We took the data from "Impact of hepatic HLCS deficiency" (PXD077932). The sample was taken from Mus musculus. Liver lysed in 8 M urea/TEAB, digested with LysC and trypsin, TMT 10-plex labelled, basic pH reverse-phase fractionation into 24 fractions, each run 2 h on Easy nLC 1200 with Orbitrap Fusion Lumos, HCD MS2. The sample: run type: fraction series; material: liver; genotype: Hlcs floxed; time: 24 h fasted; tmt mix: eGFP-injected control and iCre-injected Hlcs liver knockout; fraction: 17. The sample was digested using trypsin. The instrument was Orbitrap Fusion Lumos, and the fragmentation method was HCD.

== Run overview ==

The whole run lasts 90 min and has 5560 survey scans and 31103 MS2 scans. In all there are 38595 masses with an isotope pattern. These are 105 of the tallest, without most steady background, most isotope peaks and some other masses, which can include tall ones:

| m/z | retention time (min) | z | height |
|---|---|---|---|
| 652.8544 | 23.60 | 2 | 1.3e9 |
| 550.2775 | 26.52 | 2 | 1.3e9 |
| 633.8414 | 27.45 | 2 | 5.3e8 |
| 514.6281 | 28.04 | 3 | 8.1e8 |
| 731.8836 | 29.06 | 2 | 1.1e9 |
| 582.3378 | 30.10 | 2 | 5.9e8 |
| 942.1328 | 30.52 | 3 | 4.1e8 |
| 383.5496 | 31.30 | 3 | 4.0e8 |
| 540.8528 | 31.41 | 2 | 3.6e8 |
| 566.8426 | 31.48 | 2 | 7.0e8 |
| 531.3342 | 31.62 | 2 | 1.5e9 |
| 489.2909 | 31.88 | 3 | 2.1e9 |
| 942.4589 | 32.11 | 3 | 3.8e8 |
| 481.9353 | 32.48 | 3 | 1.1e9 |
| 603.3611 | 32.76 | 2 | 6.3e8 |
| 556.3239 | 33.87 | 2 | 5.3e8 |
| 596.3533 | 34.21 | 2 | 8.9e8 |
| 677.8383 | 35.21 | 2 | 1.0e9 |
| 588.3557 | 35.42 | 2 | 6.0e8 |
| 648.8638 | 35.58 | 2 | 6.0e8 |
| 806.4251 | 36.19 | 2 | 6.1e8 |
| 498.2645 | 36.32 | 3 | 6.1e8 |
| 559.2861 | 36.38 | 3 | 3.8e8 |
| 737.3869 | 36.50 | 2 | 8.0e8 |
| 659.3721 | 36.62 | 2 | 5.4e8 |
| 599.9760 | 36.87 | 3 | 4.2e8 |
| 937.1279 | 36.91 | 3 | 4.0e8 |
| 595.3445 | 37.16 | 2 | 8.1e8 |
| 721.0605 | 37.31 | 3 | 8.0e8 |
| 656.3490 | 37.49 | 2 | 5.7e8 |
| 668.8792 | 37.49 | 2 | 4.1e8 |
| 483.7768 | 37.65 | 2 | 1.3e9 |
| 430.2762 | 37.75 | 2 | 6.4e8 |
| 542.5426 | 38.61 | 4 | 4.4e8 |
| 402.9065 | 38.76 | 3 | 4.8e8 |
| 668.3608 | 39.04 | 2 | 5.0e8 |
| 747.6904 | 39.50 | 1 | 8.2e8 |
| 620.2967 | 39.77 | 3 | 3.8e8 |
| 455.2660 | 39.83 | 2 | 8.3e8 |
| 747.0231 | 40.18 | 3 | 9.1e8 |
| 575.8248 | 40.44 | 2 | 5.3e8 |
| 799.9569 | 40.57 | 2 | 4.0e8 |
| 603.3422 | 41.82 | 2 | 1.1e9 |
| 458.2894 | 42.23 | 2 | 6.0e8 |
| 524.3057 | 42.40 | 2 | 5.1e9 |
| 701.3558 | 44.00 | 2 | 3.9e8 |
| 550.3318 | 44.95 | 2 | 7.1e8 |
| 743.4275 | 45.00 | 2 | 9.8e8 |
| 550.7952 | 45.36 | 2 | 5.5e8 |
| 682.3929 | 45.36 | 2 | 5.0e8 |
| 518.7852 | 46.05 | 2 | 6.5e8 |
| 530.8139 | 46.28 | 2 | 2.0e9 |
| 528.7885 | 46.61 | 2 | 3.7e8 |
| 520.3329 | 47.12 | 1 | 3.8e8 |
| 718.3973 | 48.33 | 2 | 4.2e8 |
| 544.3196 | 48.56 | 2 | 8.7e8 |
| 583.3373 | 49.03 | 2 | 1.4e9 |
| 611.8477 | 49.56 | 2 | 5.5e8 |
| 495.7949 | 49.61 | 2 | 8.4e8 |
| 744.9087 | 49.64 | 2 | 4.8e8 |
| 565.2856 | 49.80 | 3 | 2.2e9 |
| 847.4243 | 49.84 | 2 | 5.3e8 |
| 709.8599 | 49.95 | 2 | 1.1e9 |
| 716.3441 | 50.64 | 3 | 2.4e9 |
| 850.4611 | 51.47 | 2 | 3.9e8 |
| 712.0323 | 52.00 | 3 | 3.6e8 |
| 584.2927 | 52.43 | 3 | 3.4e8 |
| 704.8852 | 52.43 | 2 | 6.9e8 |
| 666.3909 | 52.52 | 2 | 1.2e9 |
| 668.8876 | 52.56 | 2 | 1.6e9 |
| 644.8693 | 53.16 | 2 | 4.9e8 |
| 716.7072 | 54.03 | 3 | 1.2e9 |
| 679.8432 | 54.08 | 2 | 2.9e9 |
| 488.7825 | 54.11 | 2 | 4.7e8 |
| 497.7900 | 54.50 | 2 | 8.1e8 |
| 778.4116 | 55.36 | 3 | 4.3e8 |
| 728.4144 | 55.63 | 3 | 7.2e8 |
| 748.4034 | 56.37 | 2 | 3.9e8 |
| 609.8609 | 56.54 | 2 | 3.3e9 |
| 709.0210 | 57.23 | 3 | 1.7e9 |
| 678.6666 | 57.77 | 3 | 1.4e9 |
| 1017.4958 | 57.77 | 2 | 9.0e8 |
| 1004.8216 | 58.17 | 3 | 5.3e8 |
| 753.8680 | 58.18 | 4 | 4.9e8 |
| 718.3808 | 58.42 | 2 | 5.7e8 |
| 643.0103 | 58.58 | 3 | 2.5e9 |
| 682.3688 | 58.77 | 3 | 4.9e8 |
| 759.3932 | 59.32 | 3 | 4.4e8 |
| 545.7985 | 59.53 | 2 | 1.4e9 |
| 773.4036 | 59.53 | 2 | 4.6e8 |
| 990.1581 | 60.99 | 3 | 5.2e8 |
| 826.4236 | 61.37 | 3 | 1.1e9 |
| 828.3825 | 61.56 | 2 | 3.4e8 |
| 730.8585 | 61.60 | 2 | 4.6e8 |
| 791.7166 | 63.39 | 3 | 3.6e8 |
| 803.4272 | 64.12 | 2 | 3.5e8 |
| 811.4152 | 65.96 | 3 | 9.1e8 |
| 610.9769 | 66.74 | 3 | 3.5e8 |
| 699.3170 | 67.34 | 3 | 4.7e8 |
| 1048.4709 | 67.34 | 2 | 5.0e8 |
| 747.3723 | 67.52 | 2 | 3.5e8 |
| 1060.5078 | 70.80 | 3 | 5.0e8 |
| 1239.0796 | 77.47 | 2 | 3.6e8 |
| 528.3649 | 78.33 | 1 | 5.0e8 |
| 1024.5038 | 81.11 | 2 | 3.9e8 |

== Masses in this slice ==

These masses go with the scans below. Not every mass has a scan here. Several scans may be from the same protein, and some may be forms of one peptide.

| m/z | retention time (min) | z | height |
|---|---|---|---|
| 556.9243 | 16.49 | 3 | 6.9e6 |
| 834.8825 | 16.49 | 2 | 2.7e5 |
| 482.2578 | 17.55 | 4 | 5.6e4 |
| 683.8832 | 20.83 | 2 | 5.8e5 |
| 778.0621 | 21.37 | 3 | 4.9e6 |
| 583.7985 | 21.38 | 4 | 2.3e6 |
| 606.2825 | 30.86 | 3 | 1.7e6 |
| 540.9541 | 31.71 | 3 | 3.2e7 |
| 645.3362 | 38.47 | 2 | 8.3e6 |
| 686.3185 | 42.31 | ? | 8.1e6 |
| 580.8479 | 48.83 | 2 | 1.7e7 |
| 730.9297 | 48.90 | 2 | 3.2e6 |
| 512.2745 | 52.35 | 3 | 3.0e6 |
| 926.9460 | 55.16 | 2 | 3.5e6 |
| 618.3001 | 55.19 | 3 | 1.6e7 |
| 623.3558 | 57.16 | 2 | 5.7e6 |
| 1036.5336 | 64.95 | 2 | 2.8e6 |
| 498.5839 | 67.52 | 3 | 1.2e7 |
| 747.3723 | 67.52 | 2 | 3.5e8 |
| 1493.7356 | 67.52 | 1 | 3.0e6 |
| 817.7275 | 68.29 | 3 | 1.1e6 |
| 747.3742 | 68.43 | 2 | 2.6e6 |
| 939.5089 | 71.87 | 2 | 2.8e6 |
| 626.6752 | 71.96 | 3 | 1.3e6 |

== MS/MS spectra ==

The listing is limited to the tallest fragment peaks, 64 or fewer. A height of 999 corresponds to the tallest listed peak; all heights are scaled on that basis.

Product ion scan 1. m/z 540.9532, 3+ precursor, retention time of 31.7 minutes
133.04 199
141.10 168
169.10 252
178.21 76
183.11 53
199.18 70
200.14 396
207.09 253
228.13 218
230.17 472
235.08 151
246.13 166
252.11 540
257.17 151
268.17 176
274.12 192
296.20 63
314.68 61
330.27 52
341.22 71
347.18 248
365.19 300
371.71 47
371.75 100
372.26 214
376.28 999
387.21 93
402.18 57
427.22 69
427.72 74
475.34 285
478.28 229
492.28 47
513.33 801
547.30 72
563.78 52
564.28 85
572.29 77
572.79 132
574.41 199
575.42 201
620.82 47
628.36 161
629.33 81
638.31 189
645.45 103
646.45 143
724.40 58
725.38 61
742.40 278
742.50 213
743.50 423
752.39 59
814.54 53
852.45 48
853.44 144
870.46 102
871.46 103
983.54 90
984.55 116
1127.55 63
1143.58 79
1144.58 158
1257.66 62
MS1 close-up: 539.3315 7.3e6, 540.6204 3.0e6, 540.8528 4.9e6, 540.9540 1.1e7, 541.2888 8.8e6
Ranked matches:
  HNIIC[Carbamidomethyl]LQNDHK[TMT6plex] (confidence 99%)
Source protein: 26S proteasome non-ATPase regulatory subunit 9 (Psmd9, Q9CR00)
Marked peaks: 133.04 [C(cam) immonium], 200.14 [int NI-CO], 228.13 [int NI], 230.17 [cleaved tag], 235.08 [b2-NH3], 246.13 [int IC[Carbamidomethyl]-CO], 252.11 [b2], 257.17 [y2^2], 274.12 [int IC[Carbamidomethyl]], 314.68 [y3^2], 341.22 [int NII], 347.18 [b3-H2O], 365.19 [b3], 371.71 [y4^2], 376.28 [y1], 387.21 [int IIC[Carbamidomethyl]], 402.18 [int C[Carbamidomethyl]LQ], 427.22 [y5-NH3^2], 427.72 [y5-NH3^2 13C], 478.28 [b4], 492.28 [y6^2], 513.33 [y2], 563.78 [y7-NH3^2], 572.29 [y7^2], 628.36 [y3], 638.31 [b5], 724.40 [y4-H2O], 725.38 [y4-NH3], 742.40 [y4], 852.45 [y5-H2O], 853.44 [y5-NH3], 870.46 [y5], 871.46 [y5 13C], 983.54 [y6], 1143.58 [y7]

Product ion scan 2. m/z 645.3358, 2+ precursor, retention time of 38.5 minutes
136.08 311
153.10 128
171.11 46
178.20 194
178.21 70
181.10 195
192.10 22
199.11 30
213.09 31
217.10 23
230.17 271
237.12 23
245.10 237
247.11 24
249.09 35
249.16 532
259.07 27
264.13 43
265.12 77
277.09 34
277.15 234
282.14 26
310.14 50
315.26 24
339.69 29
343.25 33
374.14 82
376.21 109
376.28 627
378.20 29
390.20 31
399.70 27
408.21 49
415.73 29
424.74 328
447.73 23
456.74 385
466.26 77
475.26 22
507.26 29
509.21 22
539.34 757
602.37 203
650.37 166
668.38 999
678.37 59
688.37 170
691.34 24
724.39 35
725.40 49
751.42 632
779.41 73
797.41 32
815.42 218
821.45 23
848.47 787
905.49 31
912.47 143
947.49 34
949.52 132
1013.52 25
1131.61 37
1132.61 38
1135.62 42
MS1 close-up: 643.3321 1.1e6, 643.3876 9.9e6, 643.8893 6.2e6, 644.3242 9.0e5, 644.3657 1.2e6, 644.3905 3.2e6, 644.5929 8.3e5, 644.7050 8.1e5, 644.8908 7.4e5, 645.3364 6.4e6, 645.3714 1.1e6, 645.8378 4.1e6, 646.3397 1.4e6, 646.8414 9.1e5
Ranked matches:
  IYTPM[Oxidation]EYK[TMT6plex] (confidence 99%)
Source protein: Isocitrate dehydrogenase [NAD] subunit, mitochondrial (Idh3b, Q91VA7)
Marked peaks: 136.08 [Y immonium], 171.11 [int TP-CO], 181.10 [int TP-H2O], 199.11 [int TP], 217.10 [int PM[Oxidation]-CO], 230.17 [cleaved tag], 237.12 [int YT-CO], 245.10 [int PM[Oxidation]], 247.11 [int YT-H2O], 249.09 [int M[Oxidation]E-CO], 249.16 [a2], 259.07 [int M[Oxidation]E-H2O], 265.12 [int YT], 277.09 [int M[Oxidation]E], 277.15 [b2], 374.14 [int PM[Oxidation]E], 376.21 [y4-CH4SO^2], 376.28 [y1], 378.20 [b3], 399.70 [y4-NH3^2], 408.21 [y4^2], 424.74 [y5-CH4SO^2], 447.73 [y5-H2O^2], 456.74 [y5^2], 475.26 [y6-CH4SO^2], 507.26 [y6^2], 509.21 [int YTPM[Oxidation]], 539.34 [y2], 650.37 [y3-H2O], 668.38 [y3], 751.42 [y4-CH4SO], 797.41 [y4-H2O], 815.42 [y4], 848.47 [y5-CH4SO], 912.47 [y5], 949.52 [y6-CH4SO], 1013.52 [y6]

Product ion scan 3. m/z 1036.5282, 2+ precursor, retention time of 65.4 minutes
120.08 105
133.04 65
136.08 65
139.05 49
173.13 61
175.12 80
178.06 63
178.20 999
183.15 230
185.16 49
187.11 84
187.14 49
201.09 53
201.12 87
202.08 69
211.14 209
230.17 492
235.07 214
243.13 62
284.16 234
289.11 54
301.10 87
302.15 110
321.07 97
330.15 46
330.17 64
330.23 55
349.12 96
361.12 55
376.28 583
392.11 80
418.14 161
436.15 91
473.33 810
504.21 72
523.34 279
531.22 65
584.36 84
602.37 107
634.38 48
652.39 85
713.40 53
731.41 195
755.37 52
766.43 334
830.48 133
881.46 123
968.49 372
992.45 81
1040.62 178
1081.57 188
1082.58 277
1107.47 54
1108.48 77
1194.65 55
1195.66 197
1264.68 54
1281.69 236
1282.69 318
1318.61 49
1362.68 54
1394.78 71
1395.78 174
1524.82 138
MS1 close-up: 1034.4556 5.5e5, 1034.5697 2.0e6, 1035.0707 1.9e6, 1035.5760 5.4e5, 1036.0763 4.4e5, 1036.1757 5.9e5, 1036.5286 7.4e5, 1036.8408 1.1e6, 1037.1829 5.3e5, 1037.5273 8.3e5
Ranked matches:
  M[Oxidation]SNSLEISLISDNEFK[TMT6plex] (confidence 99%)
Source protein: Glycerophosphocholine phosphodiesterase GPCPD1 (Gpcpd1, Q8C0L9)
Marked peaks: 120.08 [F immonium], 230.17 [cleaved tag], 235.07 [b2], 289.11 [int SNS], 330.17 [int SLE], 349.12 [b3], 376.28 [y1], 418.14 [b4-H2O], 436.15 [b4], 523.34 [y2], 531.22 [b5-H2O], 634.38 [y3-H2O], 652.39 [y3], 766.43 [y4], 881.46 [y5], 968.49 [y6], 1081.57 [y7], 1194.65 [y8], 1281.69 [y9], 1282.69 [y9 13C], 1394.78 [y10]

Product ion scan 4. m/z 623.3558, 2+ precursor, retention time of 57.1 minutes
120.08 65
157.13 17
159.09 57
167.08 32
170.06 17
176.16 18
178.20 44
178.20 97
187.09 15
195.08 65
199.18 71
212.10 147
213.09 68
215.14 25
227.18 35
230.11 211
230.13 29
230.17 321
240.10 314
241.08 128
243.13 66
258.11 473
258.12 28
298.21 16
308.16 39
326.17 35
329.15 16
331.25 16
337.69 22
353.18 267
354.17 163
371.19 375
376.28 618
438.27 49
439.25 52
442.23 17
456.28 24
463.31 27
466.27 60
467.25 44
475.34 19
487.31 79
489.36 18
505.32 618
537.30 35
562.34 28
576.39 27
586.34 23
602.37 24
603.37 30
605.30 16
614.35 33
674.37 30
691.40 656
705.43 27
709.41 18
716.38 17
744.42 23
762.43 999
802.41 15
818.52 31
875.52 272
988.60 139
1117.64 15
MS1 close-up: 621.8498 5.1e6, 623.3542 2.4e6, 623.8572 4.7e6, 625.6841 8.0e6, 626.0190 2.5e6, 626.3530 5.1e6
Ranked matches:
  QELIAWEK[TMT6plex] (confidence 99%)
Source protein: Sodium- and chloride-dependent betaine transporter (Slc6a12, P31651)
Marked peaks: 159.09 [W immonium], 199.18 [int LI-CO], 215.14 [int EL-CO], 227.18 [int LI], 230.11 [a2], 230.13 [int AW-CO], 230.17 [cleaved tag], 240.10 [b2-H2O], 241.08 [b2-NH3], 243.13 [int EL], 258.11 [b2], 258.12 [int AW], 298.21 [int LIA], 353.18 [b3-H2O], 354.17 [b3-NH3], 371.19 [b3], 376.28 [y1], 466.27 [b4-H2O], 467.25 [b4-NH3], 487.31 [y2-H2O], 505.32 [y2], 537.30 [b5-H2O], 614.35 [precursor-H2O^2], 674.37 [y3-NH3], 691.40 [y3], 744.42 [y4-H2O], 762.43 [y4], 875.52 [y5], 988.60 [y6], 1117.64 [y7]

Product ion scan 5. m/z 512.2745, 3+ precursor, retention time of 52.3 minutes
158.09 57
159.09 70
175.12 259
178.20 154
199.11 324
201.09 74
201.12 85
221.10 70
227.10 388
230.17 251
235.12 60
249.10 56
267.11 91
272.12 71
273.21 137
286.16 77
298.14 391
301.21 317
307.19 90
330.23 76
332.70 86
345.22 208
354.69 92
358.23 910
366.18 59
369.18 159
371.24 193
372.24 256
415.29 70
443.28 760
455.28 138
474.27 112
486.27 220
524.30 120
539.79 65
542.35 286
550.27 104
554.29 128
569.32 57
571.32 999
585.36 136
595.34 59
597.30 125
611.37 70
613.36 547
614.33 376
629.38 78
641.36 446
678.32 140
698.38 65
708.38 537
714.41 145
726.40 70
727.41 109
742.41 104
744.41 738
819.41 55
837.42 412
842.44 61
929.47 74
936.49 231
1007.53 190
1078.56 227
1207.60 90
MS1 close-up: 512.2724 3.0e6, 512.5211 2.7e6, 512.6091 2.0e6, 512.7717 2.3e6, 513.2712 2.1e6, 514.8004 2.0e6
Ranked matches:
  [TMT6plex]-AAAVSDIQDLM[Oxidation]R (confidence 99%)
Source protein: 26S proteasome non-ATPase regulatory subunit 9 (Psmd9, Q9CR00)
Marked peaks: 158.09 [y1-NH3], 175.12 [y1], 230.17 [cleaved tag], 273.21 [a1], 301.21 [b1], 371.24 [y3-CH4SO], 372.24 [b2], 415.29 [a3], 443.28 [b3], 486.27 [y4-CH4SO], 542.35 [b4], 550.27 [y4], 611.37 [b5-H2O], 614.33 [y5-CH4SO], 629.38 [b5], 678.32 [y5], 726.40 [b6-H2O], 727.41 [y6-CH4SO], 744.41 [b6], 842.44 [y7-CH4SO], 929.47 [y8-CH4SO]

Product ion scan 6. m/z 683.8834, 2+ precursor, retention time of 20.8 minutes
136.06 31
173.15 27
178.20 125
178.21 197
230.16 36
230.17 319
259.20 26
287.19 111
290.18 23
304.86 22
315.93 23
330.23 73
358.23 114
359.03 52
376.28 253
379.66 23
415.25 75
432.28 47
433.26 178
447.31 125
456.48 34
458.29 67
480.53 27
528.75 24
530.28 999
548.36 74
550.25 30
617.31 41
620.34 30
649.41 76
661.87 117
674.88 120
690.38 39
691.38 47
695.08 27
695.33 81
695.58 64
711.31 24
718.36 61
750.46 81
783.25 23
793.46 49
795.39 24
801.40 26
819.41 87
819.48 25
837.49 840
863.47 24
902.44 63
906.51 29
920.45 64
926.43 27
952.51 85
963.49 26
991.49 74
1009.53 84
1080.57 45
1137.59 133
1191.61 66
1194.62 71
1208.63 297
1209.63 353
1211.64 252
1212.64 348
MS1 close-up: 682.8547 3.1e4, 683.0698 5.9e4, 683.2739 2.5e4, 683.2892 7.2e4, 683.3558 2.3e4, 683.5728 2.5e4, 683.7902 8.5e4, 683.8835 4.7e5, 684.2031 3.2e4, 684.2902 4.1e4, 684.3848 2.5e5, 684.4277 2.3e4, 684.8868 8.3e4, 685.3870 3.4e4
Ranked matches:
  [TMT6plex]-GAGN[Deamidated]STTTAK[TMT6plex] (confidence 99%)
Source protein: Glycerophosphocholine phosphodiesterase GPCPD1 (Gpcpd1, Q8C0L9)
Marked peaks: 230.17 [cleaved tag], 259.20 [a1], 287.19 [b1], 330.23 [a2], 358.23 [b2], 376.28 [y1], 415.25 [b3], 447.31 [y2], 530.28 [b4], 548.36 [y3], 617.31 [b5], 649.41 [y4], 674.88 [precursor-H2O^2], 718.36 [b6], 750.46 [y5], 801.40 [b7-H2O], 819.41 [b7], 819.48 [y6-H2O], 837.49 [y6], 902.44 [b8-H2O], 920.45 [b8], 952.51 [y7], 963.49 [a9], 991.49 [b9], 1009.53 [y8], 1080.57 [y9]

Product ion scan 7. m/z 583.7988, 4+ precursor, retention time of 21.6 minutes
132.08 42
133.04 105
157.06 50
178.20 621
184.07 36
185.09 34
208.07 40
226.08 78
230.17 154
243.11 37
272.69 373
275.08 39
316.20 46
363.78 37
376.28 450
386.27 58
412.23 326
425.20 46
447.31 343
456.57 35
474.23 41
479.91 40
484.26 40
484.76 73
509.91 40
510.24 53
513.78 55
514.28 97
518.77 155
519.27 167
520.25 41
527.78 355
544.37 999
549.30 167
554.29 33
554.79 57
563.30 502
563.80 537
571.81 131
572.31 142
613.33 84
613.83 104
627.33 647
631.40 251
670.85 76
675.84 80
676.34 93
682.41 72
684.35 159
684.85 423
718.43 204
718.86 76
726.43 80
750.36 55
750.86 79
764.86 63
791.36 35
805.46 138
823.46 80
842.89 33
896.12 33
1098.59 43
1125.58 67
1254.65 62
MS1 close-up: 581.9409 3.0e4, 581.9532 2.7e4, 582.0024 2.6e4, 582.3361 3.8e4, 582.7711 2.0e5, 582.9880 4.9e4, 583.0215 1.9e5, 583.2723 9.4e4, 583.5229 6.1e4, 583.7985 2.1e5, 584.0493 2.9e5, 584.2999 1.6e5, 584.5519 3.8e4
Ranked matches:
  [TMT6plex]-RPPQDGSSAQNC[Carbamidomethyl]SSSPAK[TMT6plex] (confidence 99%)
Source protein: Sodium- and chloride-dependent betaine transporter (Slc6a12, P31651)
Marked peaks: 133.04 [C(cam) immonium], 185.09 [int SP], 230.17 [cleaved tag], 243.11 [int QN], 272.69 [y3^2], 275.08 [int NC[Carbamidomethyl]], 316.20 [y4^2], 376.28 [y1], 386.27 [b1], 412.23 [b5^2], 447.31 [y2], 484.26 [b7^2], 518.77 [b8-H2O^2], 519.27 [b8-H2O^2 13C], 527.78 [b8^2], 544.37 [y3], 554.29 [b9-H2O^2], 563.30 [b9^2], 563.80 [b9^2 13C], 627.33 [b10^2], 631.40 [y4], 675.84 [b11-NH3^2], 676.34 [b11-NH3^2 13C], 684.35 [b11^2], 718.43 [y5], 805.46 [y6], 823.46 [b5], 1125.58 [b9]

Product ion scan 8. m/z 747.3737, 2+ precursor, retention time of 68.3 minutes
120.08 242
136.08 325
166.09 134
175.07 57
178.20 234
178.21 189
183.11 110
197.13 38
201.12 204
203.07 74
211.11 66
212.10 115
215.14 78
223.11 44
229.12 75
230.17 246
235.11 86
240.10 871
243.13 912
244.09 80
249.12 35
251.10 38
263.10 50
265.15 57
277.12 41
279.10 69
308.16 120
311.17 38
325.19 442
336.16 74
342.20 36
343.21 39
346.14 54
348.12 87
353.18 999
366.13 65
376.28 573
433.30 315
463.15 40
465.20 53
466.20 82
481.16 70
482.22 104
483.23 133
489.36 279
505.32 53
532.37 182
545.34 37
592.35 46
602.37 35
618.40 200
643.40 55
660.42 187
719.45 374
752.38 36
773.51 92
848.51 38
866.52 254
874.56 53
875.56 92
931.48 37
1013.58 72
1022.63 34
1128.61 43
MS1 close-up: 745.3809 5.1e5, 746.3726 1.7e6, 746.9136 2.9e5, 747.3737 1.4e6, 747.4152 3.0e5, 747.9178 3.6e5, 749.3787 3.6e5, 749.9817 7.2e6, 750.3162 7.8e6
Ranked matches:
  DSYDFFTEIK[TMT6plex] (confidence 99%)
Source protein: 2-aminomuconic semialdehyde dehydrogenase (Aldh8a1, Q8BH00)
Marked peaks: 120.08 [F immonium], 136.08 [Y immonium], 175.07 [a2], 203.07 [b2], 230.17 [cleaved tag], 348.12 [b3-H2O], 366.13 [b3], 376.28 [y1], 463.15 [b4-H2O], 481.16 [b4], 489.36 [y2], 618.40 [y3], 719.45 [y4], 848.51 [y5-H2O], 866.52 [y5], 1013.58 [y6], 1128.61 [y7]

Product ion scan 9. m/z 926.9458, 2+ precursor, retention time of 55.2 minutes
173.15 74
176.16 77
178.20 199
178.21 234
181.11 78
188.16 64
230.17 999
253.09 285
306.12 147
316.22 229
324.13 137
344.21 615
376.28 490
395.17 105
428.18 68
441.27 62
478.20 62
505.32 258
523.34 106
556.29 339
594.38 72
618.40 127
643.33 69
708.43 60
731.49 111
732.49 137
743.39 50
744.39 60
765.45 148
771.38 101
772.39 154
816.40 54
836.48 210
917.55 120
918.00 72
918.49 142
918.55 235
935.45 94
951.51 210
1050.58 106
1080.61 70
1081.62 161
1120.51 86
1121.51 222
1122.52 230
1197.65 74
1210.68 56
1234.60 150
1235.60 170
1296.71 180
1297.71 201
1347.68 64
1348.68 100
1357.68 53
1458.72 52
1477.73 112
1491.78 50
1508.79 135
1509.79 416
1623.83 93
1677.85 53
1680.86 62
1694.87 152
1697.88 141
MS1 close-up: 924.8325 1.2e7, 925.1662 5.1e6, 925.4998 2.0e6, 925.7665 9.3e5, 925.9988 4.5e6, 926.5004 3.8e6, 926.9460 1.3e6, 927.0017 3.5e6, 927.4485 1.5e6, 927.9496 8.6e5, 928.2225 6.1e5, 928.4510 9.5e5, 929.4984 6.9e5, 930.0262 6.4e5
Ranked matches:
  HDAATC[Carbamidomethyl]FVDAGNAFK[TMT6plex] (confidence 99%)
Source protein: Alpha-soluble NSF attachment protein (Napa, Q9DB05)
Marked peaks: 230.17 [cleaved tag], 253.09 [b2], 306.12 [b3-H2O], 324.13 [b3], 376.28 [y1], 395.17 [b4], 478.20 [b5-H2O], 523.34 [y2], 594.38 [y3], 708.43 [y4], 765.45 [y5], 836.48 [y6], 951.51 [y7], 1050.58 [y8], 1197.65 [y9], 1357.68 [y10], 1458.72 [y11]

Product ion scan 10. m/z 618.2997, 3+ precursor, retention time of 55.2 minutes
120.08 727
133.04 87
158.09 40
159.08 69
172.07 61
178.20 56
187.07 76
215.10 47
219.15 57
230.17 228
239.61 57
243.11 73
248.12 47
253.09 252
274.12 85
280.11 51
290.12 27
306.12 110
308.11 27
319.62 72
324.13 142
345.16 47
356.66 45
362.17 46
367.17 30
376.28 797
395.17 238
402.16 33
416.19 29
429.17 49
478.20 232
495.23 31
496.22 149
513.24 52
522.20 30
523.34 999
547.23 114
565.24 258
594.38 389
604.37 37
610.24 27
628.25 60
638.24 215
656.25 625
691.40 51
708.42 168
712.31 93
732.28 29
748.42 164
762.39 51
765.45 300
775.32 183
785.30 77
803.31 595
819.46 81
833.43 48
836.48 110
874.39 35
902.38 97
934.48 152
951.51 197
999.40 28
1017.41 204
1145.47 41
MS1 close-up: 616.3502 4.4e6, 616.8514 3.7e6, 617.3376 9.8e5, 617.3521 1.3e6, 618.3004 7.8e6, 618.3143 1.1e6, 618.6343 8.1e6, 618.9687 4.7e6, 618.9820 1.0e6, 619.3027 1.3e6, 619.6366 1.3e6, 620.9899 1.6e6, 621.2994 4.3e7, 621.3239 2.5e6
Same neutral mass as scan 9, at another charge and at about the same time. Shared peaks include that scan's b4, y1, y2, y3, y4, y5, y6 and y7.
Ranked matches:
  HDAATC[Carbamidomethyl]FVDAGNAFK[TMT6plex] (confidence 99%)
Source protein: Alpha-soluble NSF attachment protein (Napa, Q9DB05)
Marked peaks: 120.08 [F immonium], 133.04 [C(cam) immonium], 159.08 [int DA-CO], 172.07 [int GN], 187.07 [int DA], 215.10 [int VD], 230.17 [cleaved tag], 239.61 [b5-H2O^2], 243.11 [int AGN], 253.09 [b2], 280.11 [int C[Carbamidomethyl]F-CO], 306.12 [b3-H2O], 308.11 [int C[Carbamidomethyl]F], 319.62 [b6-H2O^2], 324.13 [b3], 362.17 [int FVD], 367.17 [a4], 376.28 [y1], 395.17 [b4], 402.16 [b7^2], 478.20 [b5-H2O], 496.22 [b5], 522.20 [int C[Carbamidomethyl]FVD], 523.34 [y2], 594.38 [y3], 628.25 [a6], 638.24 [b6-H2O], 656.25 [b6], 691.40 [y4-NH3], 708.42 [y4], 748.42 [y5-NH3], 765.45 [y5], 775.32 [a7], 785.30 [b7-H2O], 803.31 [b7], 819.46 [y6-NH3], 836.48 [y6], 874.39 [a8], 902.38 [b8], 934.48 [y7-NH3], 951.51 [y7], 999.40 [b9-H2O], 1017.41 [b9], 1145.47 [b11]

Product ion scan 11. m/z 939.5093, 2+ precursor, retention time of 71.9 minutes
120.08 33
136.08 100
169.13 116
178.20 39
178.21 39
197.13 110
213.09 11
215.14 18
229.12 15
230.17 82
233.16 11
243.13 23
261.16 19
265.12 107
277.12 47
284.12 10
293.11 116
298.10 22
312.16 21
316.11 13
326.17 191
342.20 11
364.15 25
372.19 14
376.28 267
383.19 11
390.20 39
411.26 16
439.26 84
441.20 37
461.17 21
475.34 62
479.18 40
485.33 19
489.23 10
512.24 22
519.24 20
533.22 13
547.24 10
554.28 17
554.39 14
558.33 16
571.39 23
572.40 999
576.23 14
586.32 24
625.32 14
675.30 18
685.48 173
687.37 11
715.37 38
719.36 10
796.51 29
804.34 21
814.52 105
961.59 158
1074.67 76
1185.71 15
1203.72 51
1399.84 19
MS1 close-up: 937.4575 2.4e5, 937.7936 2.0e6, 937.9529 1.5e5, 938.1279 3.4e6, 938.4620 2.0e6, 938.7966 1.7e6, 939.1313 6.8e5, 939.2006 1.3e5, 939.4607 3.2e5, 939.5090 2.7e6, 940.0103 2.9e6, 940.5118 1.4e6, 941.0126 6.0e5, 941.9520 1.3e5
Ranked matches:
  YEADPVELFEIPVK[TMT6plex] (confidence 99%)
Source protein: Glycerophosphocholine phosphodiesterase GPCPD1 (Gpcpd1, Q8C0L9)
Marked peaks: 120.08 [F immonium], 136.08 [Y immonium], 169.13 [int PV-CO], 197.13 [int PV], 213.09 [int DP], 215.14 [int EL-CO], 229.12 [int VE], 230.17 [cleaved tag], 233.16 [int LF-CO], 243.13 [int EL], 261.16 [int LF], 265.12 [a2], 277.12 [int FE], 284.12 [int ADP], 293.11 [b2], 298.10 [int EAD-H2O], 312.16 [int DPV], 316.11 [int EAD], 326.17 [int PVE], 342.20 [int VEL], 364.15 [b3], 372.19 [int ELF-H2O], 376.28 [y1], 383.19 [int ADPV], 390.20 [int ELF], 439.26 [int PVEL], 441.20 [int DPVE], 461.17 [b4-H2O], 475.34 [y2], 479.18 [b4], 519.24 [int ELFE], 554.39 [y3-H2O], 572.40 [y3], 576.23 [b5], 586.32 [int PVELF], 675.30 [b6], 685.48 [y4], 715.37 [int PVELFE], 796.51 [y5-H2O], 804.34 [b7], 814.52 [y5], 961.59 [y6], 1074.67 [y7], 1185.71 [y8-H2O], 1203.72 [y8], 1399.84 [y10]

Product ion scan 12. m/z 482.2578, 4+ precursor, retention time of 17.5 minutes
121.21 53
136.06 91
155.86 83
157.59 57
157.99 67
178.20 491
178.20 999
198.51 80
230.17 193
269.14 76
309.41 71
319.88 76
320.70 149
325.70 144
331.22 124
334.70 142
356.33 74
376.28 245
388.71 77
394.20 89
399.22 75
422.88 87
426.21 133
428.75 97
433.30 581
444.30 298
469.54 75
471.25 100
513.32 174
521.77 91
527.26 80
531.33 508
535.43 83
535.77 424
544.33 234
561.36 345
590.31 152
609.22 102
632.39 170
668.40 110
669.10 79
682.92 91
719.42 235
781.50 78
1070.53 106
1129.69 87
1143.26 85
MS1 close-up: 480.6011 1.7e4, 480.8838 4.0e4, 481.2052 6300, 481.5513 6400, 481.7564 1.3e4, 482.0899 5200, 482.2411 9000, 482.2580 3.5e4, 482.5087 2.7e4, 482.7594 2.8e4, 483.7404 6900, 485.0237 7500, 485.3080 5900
Ranked matches:
  [TMT6plex]-TISHESGEHSAQGK[TMT6plex] (confidence 99%)
Source protein: Endomucin (Emcn, Q9R0H2)
Marked peaks: 230.17 [cleaved tag], 325.70 [b4-H2O^2], 331.22 [b1], 334.70 [b4^2], 376.28 [y1], 399.22 [b5^2], 428.75 [y6^2], 433.30 [y2], 444.30 [b2], 471.25 [b7^2], 513.32 [b3-H2O], 521.77 [y8^2], 531.33 [b3], 535.77 [b8^2], 544.33 [y3-NH3], 561.36 [y3], 632.39 [y4], 668.40 [b4], 719.42 [y5], 1070.53 [b8]

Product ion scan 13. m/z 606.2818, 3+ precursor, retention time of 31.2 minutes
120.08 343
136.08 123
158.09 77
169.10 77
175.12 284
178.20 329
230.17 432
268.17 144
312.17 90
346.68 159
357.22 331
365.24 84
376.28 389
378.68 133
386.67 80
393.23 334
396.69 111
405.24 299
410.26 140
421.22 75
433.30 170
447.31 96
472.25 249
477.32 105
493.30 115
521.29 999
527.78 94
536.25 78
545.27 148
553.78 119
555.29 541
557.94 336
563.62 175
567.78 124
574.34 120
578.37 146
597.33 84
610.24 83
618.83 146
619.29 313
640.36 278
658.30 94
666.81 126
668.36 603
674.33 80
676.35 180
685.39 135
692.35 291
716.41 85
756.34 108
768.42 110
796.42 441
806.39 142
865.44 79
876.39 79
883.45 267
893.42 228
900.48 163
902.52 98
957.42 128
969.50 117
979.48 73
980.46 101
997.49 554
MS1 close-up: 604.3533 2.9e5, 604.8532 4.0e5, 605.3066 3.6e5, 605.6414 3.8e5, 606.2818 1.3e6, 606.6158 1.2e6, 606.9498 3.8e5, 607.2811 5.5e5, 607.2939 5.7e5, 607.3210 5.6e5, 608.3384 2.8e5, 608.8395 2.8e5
Ranked matches:
  [TMT6plex]-YQFQSNHM[Oxidation]DM[Oxidation]VR (confidence 99%)
Source protein: 5-formyltetrahydrofolate cyclo-ligase (Mthfs, Q9D110)
Marked peaks: 120.08 [F immonium], 136.08 [Y immonium], 158.09 [y1-NH3], 175.12 [y1], 230.17 [cleaved tag], 357.22 [y3-CH4SO], 365.24 [a1], 393.23 [b1], 421.22 [y3], 472.25 [y4-CH4SO], 493.30 [a2], 521.29 [b2], 536.25 [y4], 567.78 [b7^2], 619.29 [y5-CH4SO], 640.36 [a3], 668.36 [b3], 756.34 [y6-CH4SO], 768.42 [a4], 796.42 [b4], 865.44 [b5-H2O], 883.45 [b5], 957.42 [y8-CH4SO], 969.50 [a6], 979.48 [b6-H2O], 980.46 [b6-NH3], 997.49 [b6]

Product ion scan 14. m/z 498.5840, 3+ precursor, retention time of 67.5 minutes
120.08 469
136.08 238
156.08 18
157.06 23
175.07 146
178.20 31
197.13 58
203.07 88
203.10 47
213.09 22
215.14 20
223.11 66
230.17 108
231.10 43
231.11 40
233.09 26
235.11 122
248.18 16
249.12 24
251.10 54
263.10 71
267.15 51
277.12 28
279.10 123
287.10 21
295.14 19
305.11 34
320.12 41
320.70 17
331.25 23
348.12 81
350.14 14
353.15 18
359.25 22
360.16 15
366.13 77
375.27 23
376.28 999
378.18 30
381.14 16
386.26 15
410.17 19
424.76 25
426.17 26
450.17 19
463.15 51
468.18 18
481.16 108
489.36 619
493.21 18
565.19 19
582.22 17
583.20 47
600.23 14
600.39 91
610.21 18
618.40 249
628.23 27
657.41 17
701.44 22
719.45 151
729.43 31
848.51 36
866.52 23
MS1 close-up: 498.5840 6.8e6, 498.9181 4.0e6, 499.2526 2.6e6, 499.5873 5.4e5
The same neutral mass as scan 8, at another charge. Shared peaks include scan 8's b2, b3, b4, y1, y2, y3, y4 and y5.
Ranked matches:
  DSYDFFTEIK[TMT6plex] (confidence 99%)
Source protein: 2-aminomuconic semialdehyde dehydrogenase (Aldh8a1, Q8BH00)
Marked peaks: 120.08 [F immonium], 136.08 [Y immonium], 175.07 [a2], 203.07 [b2], 203.10 [int TE-CO], 213.09 [int TE-H2O], 223.11 [int SY-CO], 230.17 [cleaved tag], 231.10 [int TE], 231.11 [int FT-H2O], 233.09 [int SY-H2O], 235.11 [int DF-CO], 249.12 [int FT], 251.10 [int SY], 263.10 [int DF], 267.15 [int FF-CO], 279.10 [int YD], 295.14 [int FF], 348.12 [b3-H2O], 359.25 [y1-NH3], 366.13 [b3], 376.28 [y1], 410.17 [int DFF], 424.76 [y5-H2O^2], 426.17 [int YDF], 463.15 [b4-H2O], 481.16 [b4], 489.36 [y2], 600.23 [a5], 600.39 [y3-H2O], 610.21 [b5-H2O], 618.40 [y3], 628.23 [b5], 701.44 [y4-H2O], 719.45 [y4], 848.51 [y5-H2O], 866.52 [y5]

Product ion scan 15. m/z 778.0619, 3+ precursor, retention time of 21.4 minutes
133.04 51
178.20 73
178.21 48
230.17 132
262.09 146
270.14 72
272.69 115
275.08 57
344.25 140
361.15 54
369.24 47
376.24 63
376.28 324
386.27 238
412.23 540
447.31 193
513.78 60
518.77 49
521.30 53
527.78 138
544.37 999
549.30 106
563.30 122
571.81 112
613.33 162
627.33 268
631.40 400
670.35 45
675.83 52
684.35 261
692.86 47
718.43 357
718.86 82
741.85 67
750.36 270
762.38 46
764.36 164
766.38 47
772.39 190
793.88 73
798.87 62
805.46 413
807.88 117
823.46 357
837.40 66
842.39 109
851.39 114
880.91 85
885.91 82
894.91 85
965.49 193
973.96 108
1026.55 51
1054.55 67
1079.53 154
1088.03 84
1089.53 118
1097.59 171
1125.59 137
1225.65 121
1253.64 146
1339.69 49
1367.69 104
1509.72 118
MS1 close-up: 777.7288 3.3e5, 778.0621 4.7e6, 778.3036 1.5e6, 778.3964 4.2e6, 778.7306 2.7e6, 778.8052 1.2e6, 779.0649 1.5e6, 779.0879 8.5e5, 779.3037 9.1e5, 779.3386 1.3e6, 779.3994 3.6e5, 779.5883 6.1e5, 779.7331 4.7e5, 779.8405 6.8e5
The same neutral mass as scan 7, at another charge and at about the same time. Recurring here: scan 7's b11^2, y1, y2, y3, y3^2, y4, y5 and y6.
Ranked matches:
  [TMT6plex]-RPPQDGSSAQNC[Carbamidomethyl]SSSPAK[TMT6plex] (confidence 99%)
Source protein: Sodium- and chloride-dependent betaine transporter (Slc6a12, P31651)
Marked peaks: 133.04 [C(cam) immonium], 230.17 [cleaved tag], 272.69 [y3^2], 275.08 [int NC[Carbamidomethyl]], 376.28 [y1], 386.27 [b1], 412.23 [b5^2], 447.31 [y2], 518.77 [b8-H2O^2], 527.78 [b8^2], 544.37 [y3], 563.30 [b9^2], 627.33 [b10^2], 631.40 [y4], 675.83 [b11-NH3^2], 684.35 [b11^2], 718.43 [y5], 764.36 [b12^2], 772.39 [precursor-NH3^3], 798.87 [b13-H2O^2], 805.46 [y6], 807.88 [b13^2], 823.46 [b5], 842.39 [b14-H2O^2], 851.39 [b14^2], 885.91 [b15-H2O^2], 894.91 [b15^2], 965.49 [y7], 973.96 [y17^2], 1026.55 [a8], 1054.55 [b8], 1079.53 [y8], 1097.59 [a9], 1125.59 [b9], 1225.65 [a10], 1253.64 [b10], 1339.69 [a11], 1367.69 [b11], 1509.72 [y13]

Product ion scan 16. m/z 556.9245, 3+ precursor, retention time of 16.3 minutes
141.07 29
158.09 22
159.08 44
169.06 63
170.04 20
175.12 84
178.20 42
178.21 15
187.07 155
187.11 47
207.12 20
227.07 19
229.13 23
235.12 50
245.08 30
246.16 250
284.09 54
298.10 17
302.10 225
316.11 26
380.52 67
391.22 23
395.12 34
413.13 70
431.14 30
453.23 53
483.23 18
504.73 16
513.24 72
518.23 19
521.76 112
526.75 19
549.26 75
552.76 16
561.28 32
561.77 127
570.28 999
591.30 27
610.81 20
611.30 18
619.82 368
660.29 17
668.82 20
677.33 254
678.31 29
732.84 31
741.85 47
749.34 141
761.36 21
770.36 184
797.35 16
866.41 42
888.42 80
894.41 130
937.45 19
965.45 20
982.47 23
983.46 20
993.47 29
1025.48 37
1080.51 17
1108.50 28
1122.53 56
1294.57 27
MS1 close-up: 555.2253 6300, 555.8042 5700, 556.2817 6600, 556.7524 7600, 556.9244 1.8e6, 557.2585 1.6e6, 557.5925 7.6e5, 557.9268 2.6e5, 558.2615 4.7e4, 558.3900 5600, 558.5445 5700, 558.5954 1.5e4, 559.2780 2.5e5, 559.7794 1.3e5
Ranked matches:
  [Acetyl]-SGEDVPHRAESSEAR (confidence 99%)
Source protein: 26S proteasome non-ATPase regulatory subunit 9 (Psmd9, Q9CR00)
Marked peaks: 158.09 [y1-NH3], 159.08 [a2], 169.06 [b2-H2O], 175.12 [y1], 187.07 [b2], 207.12 [int PH-CO], 227.07 [int ED-H2O], 229.13 [y2-NH3], 235.12 [int PH], 245.08 [int ED], 246.16 [y2], 284.09 [int GED-H2O], 298.10 [b3-H2O], 302.10 [int GED], 316.11 [b3], 391.22 [int PHR], 413.13 [b4-H2O], 431.14 [b4], 453.23 [y8^2], 513.24 [y9-NH3^2], 521.76 [y9^2], 549.26 [y5], 561.28 [y10-H2O^2], 561.77 [y10-NH3^2], 570.28 [y10^2], 591.30 [int PHRAE], 610.81 [y11-H2O^2], 611.30 [y11-NH3^2], 619.82 [y11^2], 660.29 [y6-H2O], 668.82 [y12-NH3^2], 677.33 [y12^2], 678.31 [y6], 732.84 [y13-H2O^2], 741.85 [y13^2], 749.34 [y7], 761.36 [y14-H2O^2], 770.36 [y14^2], 888.42 [y8-NH3], 1025.48 [y9-NH3], 1122.53 [y10-NH3], 1294.57 [b12]

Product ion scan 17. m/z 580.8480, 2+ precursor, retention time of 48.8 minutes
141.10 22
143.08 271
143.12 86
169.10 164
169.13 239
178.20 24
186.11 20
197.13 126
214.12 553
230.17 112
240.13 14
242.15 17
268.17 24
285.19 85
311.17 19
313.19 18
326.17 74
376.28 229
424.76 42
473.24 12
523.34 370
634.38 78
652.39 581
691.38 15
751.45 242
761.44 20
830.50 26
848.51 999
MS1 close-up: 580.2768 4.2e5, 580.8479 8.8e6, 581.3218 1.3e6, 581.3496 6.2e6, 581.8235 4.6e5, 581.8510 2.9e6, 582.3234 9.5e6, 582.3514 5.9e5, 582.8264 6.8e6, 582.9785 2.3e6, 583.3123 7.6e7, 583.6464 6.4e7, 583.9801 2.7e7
Ranked matches:
  AAAVPVEFK[TMT6plex] (confidence 99%)
Source protein: Isocitrate dehydrogenase [NAD] subunit, mitochondrial (Idh3b, Q91VA7)
Marked peaks: 143.08 [b2], 169.13 [int VP-CO], 197.13 [int VP], 214.12 [b3], 230.17 [cleaved tag], 242.15 [int AAV], 268.17 [int AVP], 285.19 [a4], 313.19 [b4], 326.17 [int PVE], 376.28 [y1], 424.76 [y5^2], 473.24 [int PVEF], 523.34 [y2], 634.38 [y3-H2O], 652.39 [y3], 751.45 [y4], 830.50 [y5-H2O], 848.51 [y5]

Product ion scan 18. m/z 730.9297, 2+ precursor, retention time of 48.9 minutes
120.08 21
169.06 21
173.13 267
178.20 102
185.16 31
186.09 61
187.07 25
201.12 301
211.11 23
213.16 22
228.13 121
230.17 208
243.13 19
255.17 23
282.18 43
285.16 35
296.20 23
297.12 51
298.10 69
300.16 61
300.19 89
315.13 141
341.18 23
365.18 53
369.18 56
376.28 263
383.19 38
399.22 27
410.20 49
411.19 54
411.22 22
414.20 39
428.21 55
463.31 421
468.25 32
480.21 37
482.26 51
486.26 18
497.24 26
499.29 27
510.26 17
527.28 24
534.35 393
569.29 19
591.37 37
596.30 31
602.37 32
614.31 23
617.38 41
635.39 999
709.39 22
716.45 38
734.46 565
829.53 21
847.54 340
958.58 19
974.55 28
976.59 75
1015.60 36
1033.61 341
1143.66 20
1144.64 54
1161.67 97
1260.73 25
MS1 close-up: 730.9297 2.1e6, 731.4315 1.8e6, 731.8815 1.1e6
Ranked matches:
  SLVQGELVTASK[TMT6plex] (confidence 99%)
Source protein: Alpha-adducin (Add1, Q9QYC0)
Marked peaks: 169.06 [int GE-H2O], 173.13 [a2], 185.16 [int LV-CO], 186.09 [int QG], 187.07 [int GE], 201.12 [b2], 213.16 [int LV], 228.13 [int VQ], 230.17 [cleaved tag], 243.13 [int EL], 282.18 [b3-H2O], 285.16 [int VQG], 297.12 [int QGE-H2O], 300.16 [int GEL], 300.19 [b3], 315.13 [int QGE], 376.28 [y1], 399.22 [int GELV], 411.22 [b4-NH3], 414.20 [int VQGE], 428.21 [int QGEL], 463.31 [y2], 468.25 [b5-NH3], 534.35 [y3], 596.30 [b6-H2O], 614.31 [b6], 617.38 [y4-H2O], 635.39 [y4], 709.39 [b7-H2O], 716.45 [y5-H2O], 734.46 [y5], 829.53 [y6-H2O], 847.54 [y6], 958.58 [y7-H2O], 976.59 [y7], 1015.60 [y8-H2O], 1033.61 [y8], 1143.66 [y9-H2O], 1144.64 [y9-NH3], 1161.67 [y9], 1260.73 [y10]

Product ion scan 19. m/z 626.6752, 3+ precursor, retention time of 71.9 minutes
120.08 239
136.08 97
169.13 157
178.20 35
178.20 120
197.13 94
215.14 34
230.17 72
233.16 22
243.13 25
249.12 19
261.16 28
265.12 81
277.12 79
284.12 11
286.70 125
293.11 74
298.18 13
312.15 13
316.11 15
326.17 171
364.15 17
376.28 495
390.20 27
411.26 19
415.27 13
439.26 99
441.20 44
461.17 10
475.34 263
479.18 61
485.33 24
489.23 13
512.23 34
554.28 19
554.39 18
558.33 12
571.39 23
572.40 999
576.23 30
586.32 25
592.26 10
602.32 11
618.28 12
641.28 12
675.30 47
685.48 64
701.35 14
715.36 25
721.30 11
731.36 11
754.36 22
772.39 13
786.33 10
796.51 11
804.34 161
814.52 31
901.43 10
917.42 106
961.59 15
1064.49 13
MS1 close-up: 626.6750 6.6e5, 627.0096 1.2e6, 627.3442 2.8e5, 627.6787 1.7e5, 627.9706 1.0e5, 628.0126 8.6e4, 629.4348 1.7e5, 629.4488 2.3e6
The same neutral mass as scan 11, at another charge and at about the same time. Shared peaks include that scan's b6, b7, y1, y2, y3, y4, y5 and y6.
Ranked matches:
  YEADPVELFEIPVK[TMT6plex] (confidence 99%)
Source protein: Glycerophosphocholine phosphodiesterase GPCPD1 (Gpcpd1, Q8C0L9)
Marked peaks: 120.08 [F immonium], 136.08 [Y immonium], 169.13 [int PV-CO], 197.13 [int PV], 215.14 [int EL-CO], 230.17 [cleaved tag], 233.16 [int LF-CO], 243.13 [int EL], 249.12 [int FE-CO], 261.16 [int LF], 265.12 [a2], 277.12 [int FE], 284.12 [int ADP], 286.70 [y3^2], 293.11 [b2], 312.15 [int DPV], 316.11 [int EAD], 326.17 [int PVE], 364.15 [b3], 376.28 [y1], 390.20 [int ELF], 439.26 [int PVEL], 441.20 [int DPVE], 461.17 [b4-H2O], 475.34 [y2], 479.18 [b4], 554.39 [y3-H2O], 572.40 [y3], 576.23 [b5], 586.32 [int PVELF], 675.30 [b6], 685.48 [y4], 715.36 [int PVELFE], 786.33 [b7-H2O], 796.51 [y5-H2O], 804.34 [b7], 814.52 [y5], 917.42 [b8], 961.59 [y6], 1064.49 [b9]

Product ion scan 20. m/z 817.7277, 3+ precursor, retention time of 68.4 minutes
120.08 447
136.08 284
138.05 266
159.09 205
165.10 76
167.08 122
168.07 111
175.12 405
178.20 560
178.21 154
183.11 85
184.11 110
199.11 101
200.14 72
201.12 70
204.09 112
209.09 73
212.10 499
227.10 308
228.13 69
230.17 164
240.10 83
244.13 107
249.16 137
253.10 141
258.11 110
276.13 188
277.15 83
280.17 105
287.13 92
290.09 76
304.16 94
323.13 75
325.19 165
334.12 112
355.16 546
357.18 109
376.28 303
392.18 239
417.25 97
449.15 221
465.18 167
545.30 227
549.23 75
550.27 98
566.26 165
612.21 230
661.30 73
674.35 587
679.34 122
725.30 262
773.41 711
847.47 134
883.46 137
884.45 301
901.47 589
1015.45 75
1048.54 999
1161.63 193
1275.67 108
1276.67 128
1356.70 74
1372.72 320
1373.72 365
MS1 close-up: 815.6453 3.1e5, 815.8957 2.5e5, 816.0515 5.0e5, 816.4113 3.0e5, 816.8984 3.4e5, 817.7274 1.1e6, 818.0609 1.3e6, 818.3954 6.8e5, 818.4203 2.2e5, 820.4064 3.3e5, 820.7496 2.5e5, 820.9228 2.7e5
Ranked matches:
  IYDWM[Oxidation]PEQPNIFQVEQLER (confidence 95%)
Source protein: Glycerophosphocholine phosphodiesterase GPCPD1 (Gpcpd1, Q8C0L9)
Marked peaks: 120.08 [F immonium], 136.08 [Y immonium], 159.09 [W immonium], 175.12 [y1], 184.11 [int PN-CO], 199.11 [int PE-CO], 200.14 [int NI-CO], 209.09 [int PE-H2O], 212.10 [int PN], 227.10 [int PE], 228.13 [int NI], 240.10 [int EQ-H2O], 249.16 [a2], 258.11 [int EQ], 276.13 [int FQ], 277.15 [b2], 287.13 [y2-NH3], 304.16 [y2], 325.19 [int PNI], 334.12 [int WM[Oxidation]], 355.16 [int PEQ], 357.18 [int QVE], 392.18 [b3], 417.25 [y3], 449.15 [int DWM[Oxidation]], 465.18 [int YDW], 545.30 [y4], 566.26 [int PEQPN], 612.21 [int YDWM[Oxidation]], 661.30 [b5-CH4SO], 674.35 [y5], 679.34 [int PEQPNI], 725.30 [b5], 773.41 [y6], 883.46 [y7-H2O], 884.45 [y7-NH3], 901.47 [y7], 1015.45 [b8-CH4SO], 1048.54 [y8], 1161.63 [y9], 1275.67 [y10], 1276.67 [y10 13C], 1372.72 [y11], 1373.72 [y11 13C]

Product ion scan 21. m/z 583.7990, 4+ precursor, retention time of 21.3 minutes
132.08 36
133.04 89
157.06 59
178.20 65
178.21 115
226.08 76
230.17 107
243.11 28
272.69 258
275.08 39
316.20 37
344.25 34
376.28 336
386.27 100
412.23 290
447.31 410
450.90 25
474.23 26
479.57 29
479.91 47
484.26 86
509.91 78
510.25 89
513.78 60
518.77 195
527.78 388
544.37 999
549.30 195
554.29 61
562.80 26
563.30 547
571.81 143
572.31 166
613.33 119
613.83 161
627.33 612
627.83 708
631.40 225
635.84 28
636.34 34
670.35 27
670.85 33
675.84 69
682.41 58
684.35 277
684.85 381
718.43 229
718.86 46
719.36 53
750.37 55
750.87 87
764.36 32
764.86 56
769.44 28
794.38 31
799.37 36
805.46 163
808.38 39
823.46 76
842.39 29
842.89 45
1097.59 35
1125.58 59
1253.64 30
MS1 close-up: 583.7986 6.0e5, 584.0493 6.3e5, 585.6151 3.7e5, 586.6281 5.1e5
The same precursor as scan 7 and at about the same time. The peaks in common include that scan's y1, y2, y3, y3^2, y4, y4^2, y5 and y6.
Ranked matches:
  [TMT6plex]-RPPQDGSSAQNC[Carbamidomethyl]SSSPAK[TMT6plex] (confidence 99%)
Source protein: Sodium- and chloride-dependent betaine transporter (Slc6a12, P31651)
Marked peaks: 133.04 [C(cam) immonium], 230.17 [cleaved tag], 243.11 [int QN], 272.69 [y3^2], 275.08 [int NC[Carbamidomethyl]], 316.20 [y4^2], 376.28 [y1], 386.27 [b1], 412.23 [b5^2], 447.31 [y2], 484.26 [b7^2], 518.77 [b8-H2O^2], 527.78 [b8^2], 544.37 [y3], 554.29 [b9-H2O^2], 563.30 [b9^2], 627.33 [b10^2], 627.83 [b10^2 13C], 631.40 [y4], 675.84 [b11-NH3^2], 684.35 [b11^2], 684.85 [b11^2 13C], 718.43 [y5], 764.36 [b12^2], 764.86 [b12^2 13C], 799.37 [b13-NH3^2], 805.46 [y6], 823.46 [b5], 842.39 [b14-H2O^2], 842.89 [b14-H2O^2 13C], 1097.59 [a9], 1125.58 [b9], 1253.64 [b10]

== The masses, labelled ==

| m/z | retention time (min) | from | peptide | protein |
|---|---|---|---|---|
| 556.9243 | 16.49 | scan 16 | [Acetyl]-SGEDVPHRAESSEAR | Psmd9 |
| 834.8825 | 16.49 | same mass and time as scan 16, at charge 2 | [Acetyl]-SGEDVPHRAESSEAR | Psmd9 |
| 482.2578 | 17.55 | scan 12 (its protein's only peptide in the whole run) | [TMT6plex]-TISHESGEHSAQGK[TMT6plex] | Emcn (rests on one peptide) |
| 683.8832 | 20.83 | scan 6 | [TMT6plex]-GAGN[Deamidated]STTTAK[TMT6plex] | Gpcpd1 |
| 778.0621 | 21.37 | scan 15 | [TMT6plex]-RPPQDGSSAQNC[Carbamidomethyl]SSSPAK[TMT6plex] | Slc6a12 |
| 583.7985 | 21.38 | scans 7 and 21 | [TMT6plex]-RPPQDGSSAQNC[Carbamidomethyl]SSSPAK[TMT6plex] | Slc6a12 |
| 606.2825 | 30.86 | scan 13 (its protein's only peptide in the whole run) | [TMT6plex]-YQFQSNHM[Oxidation]DM[Oxidation]VR | Mthfs (rests on one peptide) |
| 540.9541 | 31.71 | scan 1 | HNIIC[Carbamidomethyl]LQNDHK[TMT6plex] | Psmd9 |
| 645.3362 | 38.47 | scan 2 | IYTPM[Oxidation]EYK[TMT6plex] | Idh3b |
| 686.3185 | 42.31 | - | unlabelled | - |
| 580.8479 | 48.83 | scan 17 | AAAVPVEFK[TMT6plex] | Idh3b |
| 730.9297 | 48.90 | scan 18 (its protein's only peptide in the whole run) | SLVQGELVTASK[TMT6plex] | Add1 (rests on one peptide) |
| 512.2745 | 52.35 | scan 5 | [TMT6plex]-AAAVSDIQDLM[Oxidation]R | Psmd9 |
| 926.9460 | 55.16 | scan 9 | HDAATC[Carbamidomethyl]FVDAGNAFK[TMT6plex] | Napa |
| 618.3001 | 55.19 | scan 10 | HDAATC[Carbamidomethyl]FVDAGNAFK[TMT6plex] | Napa |
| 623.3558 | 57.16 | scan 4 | QELIAWEK[TMT6plex] | Slc6a12 |
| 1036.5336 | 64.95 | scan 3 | M[Oxidation]SNSLEISLISDNEFK[TMT6plex] | Gpcpd1 |
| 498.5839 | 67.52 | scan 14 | DSYDFFTEIK[TMT6plex] | Aldh8a1 |
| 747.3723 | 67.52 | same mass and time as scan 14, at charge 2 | DSYDFFTEIK[TMT6plex] | Aldh8a1 |
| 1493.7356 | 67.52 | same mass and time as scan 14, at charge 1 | DSYDFFTEIK[TMT6plex] | Aldh8a1 |
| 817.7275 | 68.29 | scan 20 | IYDWM[Oxidation]PEQPNIFQVEQLER | Gpcpd1 |
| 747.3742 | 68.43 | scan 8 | DSYDFFTEIK[TMT6plex] | Aldh8a1 |
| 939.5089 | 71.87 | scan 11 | YEADPVELFEIPVK[TMT6plex] | Gpcpd1 |
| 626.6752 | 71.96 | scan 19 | YEADPVELFEIPVK[TMT6plex] | Gpcpd1 |

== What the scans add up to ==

- Scans 1, 5 and 16: 3 peptides of 26S proteasome non-ATPase regulatory subunit 9 (Psmd9, Q9CR00). These scans cover residues 2-28 and 77-87 of its 222 residues.
- Scans 2 and 17: 2 peptides of Isocitrate dehydrogenase [NAD] subunit, mitochondrial (Idh3b, Q91VA7). These scans cover residues 72-80 and 114-121 of its 384 residues.
- Scans 3, 6, 11, 19 and 20: 4 peptides of Glycerophosphocholine phosphodiesterase GPCPD1 (Gpcpd1, Q8C0L9). These scans cover residues 185-200, 328-337, 388-401 and 614-632 of its 675 residues.
- Scans 4, 7, 15 and 21: 2 peptides of Sodium- and chloride-dependent betaine transporter (Slc6a12, P31651). These scans cover residues 585-610 of its 614 residues.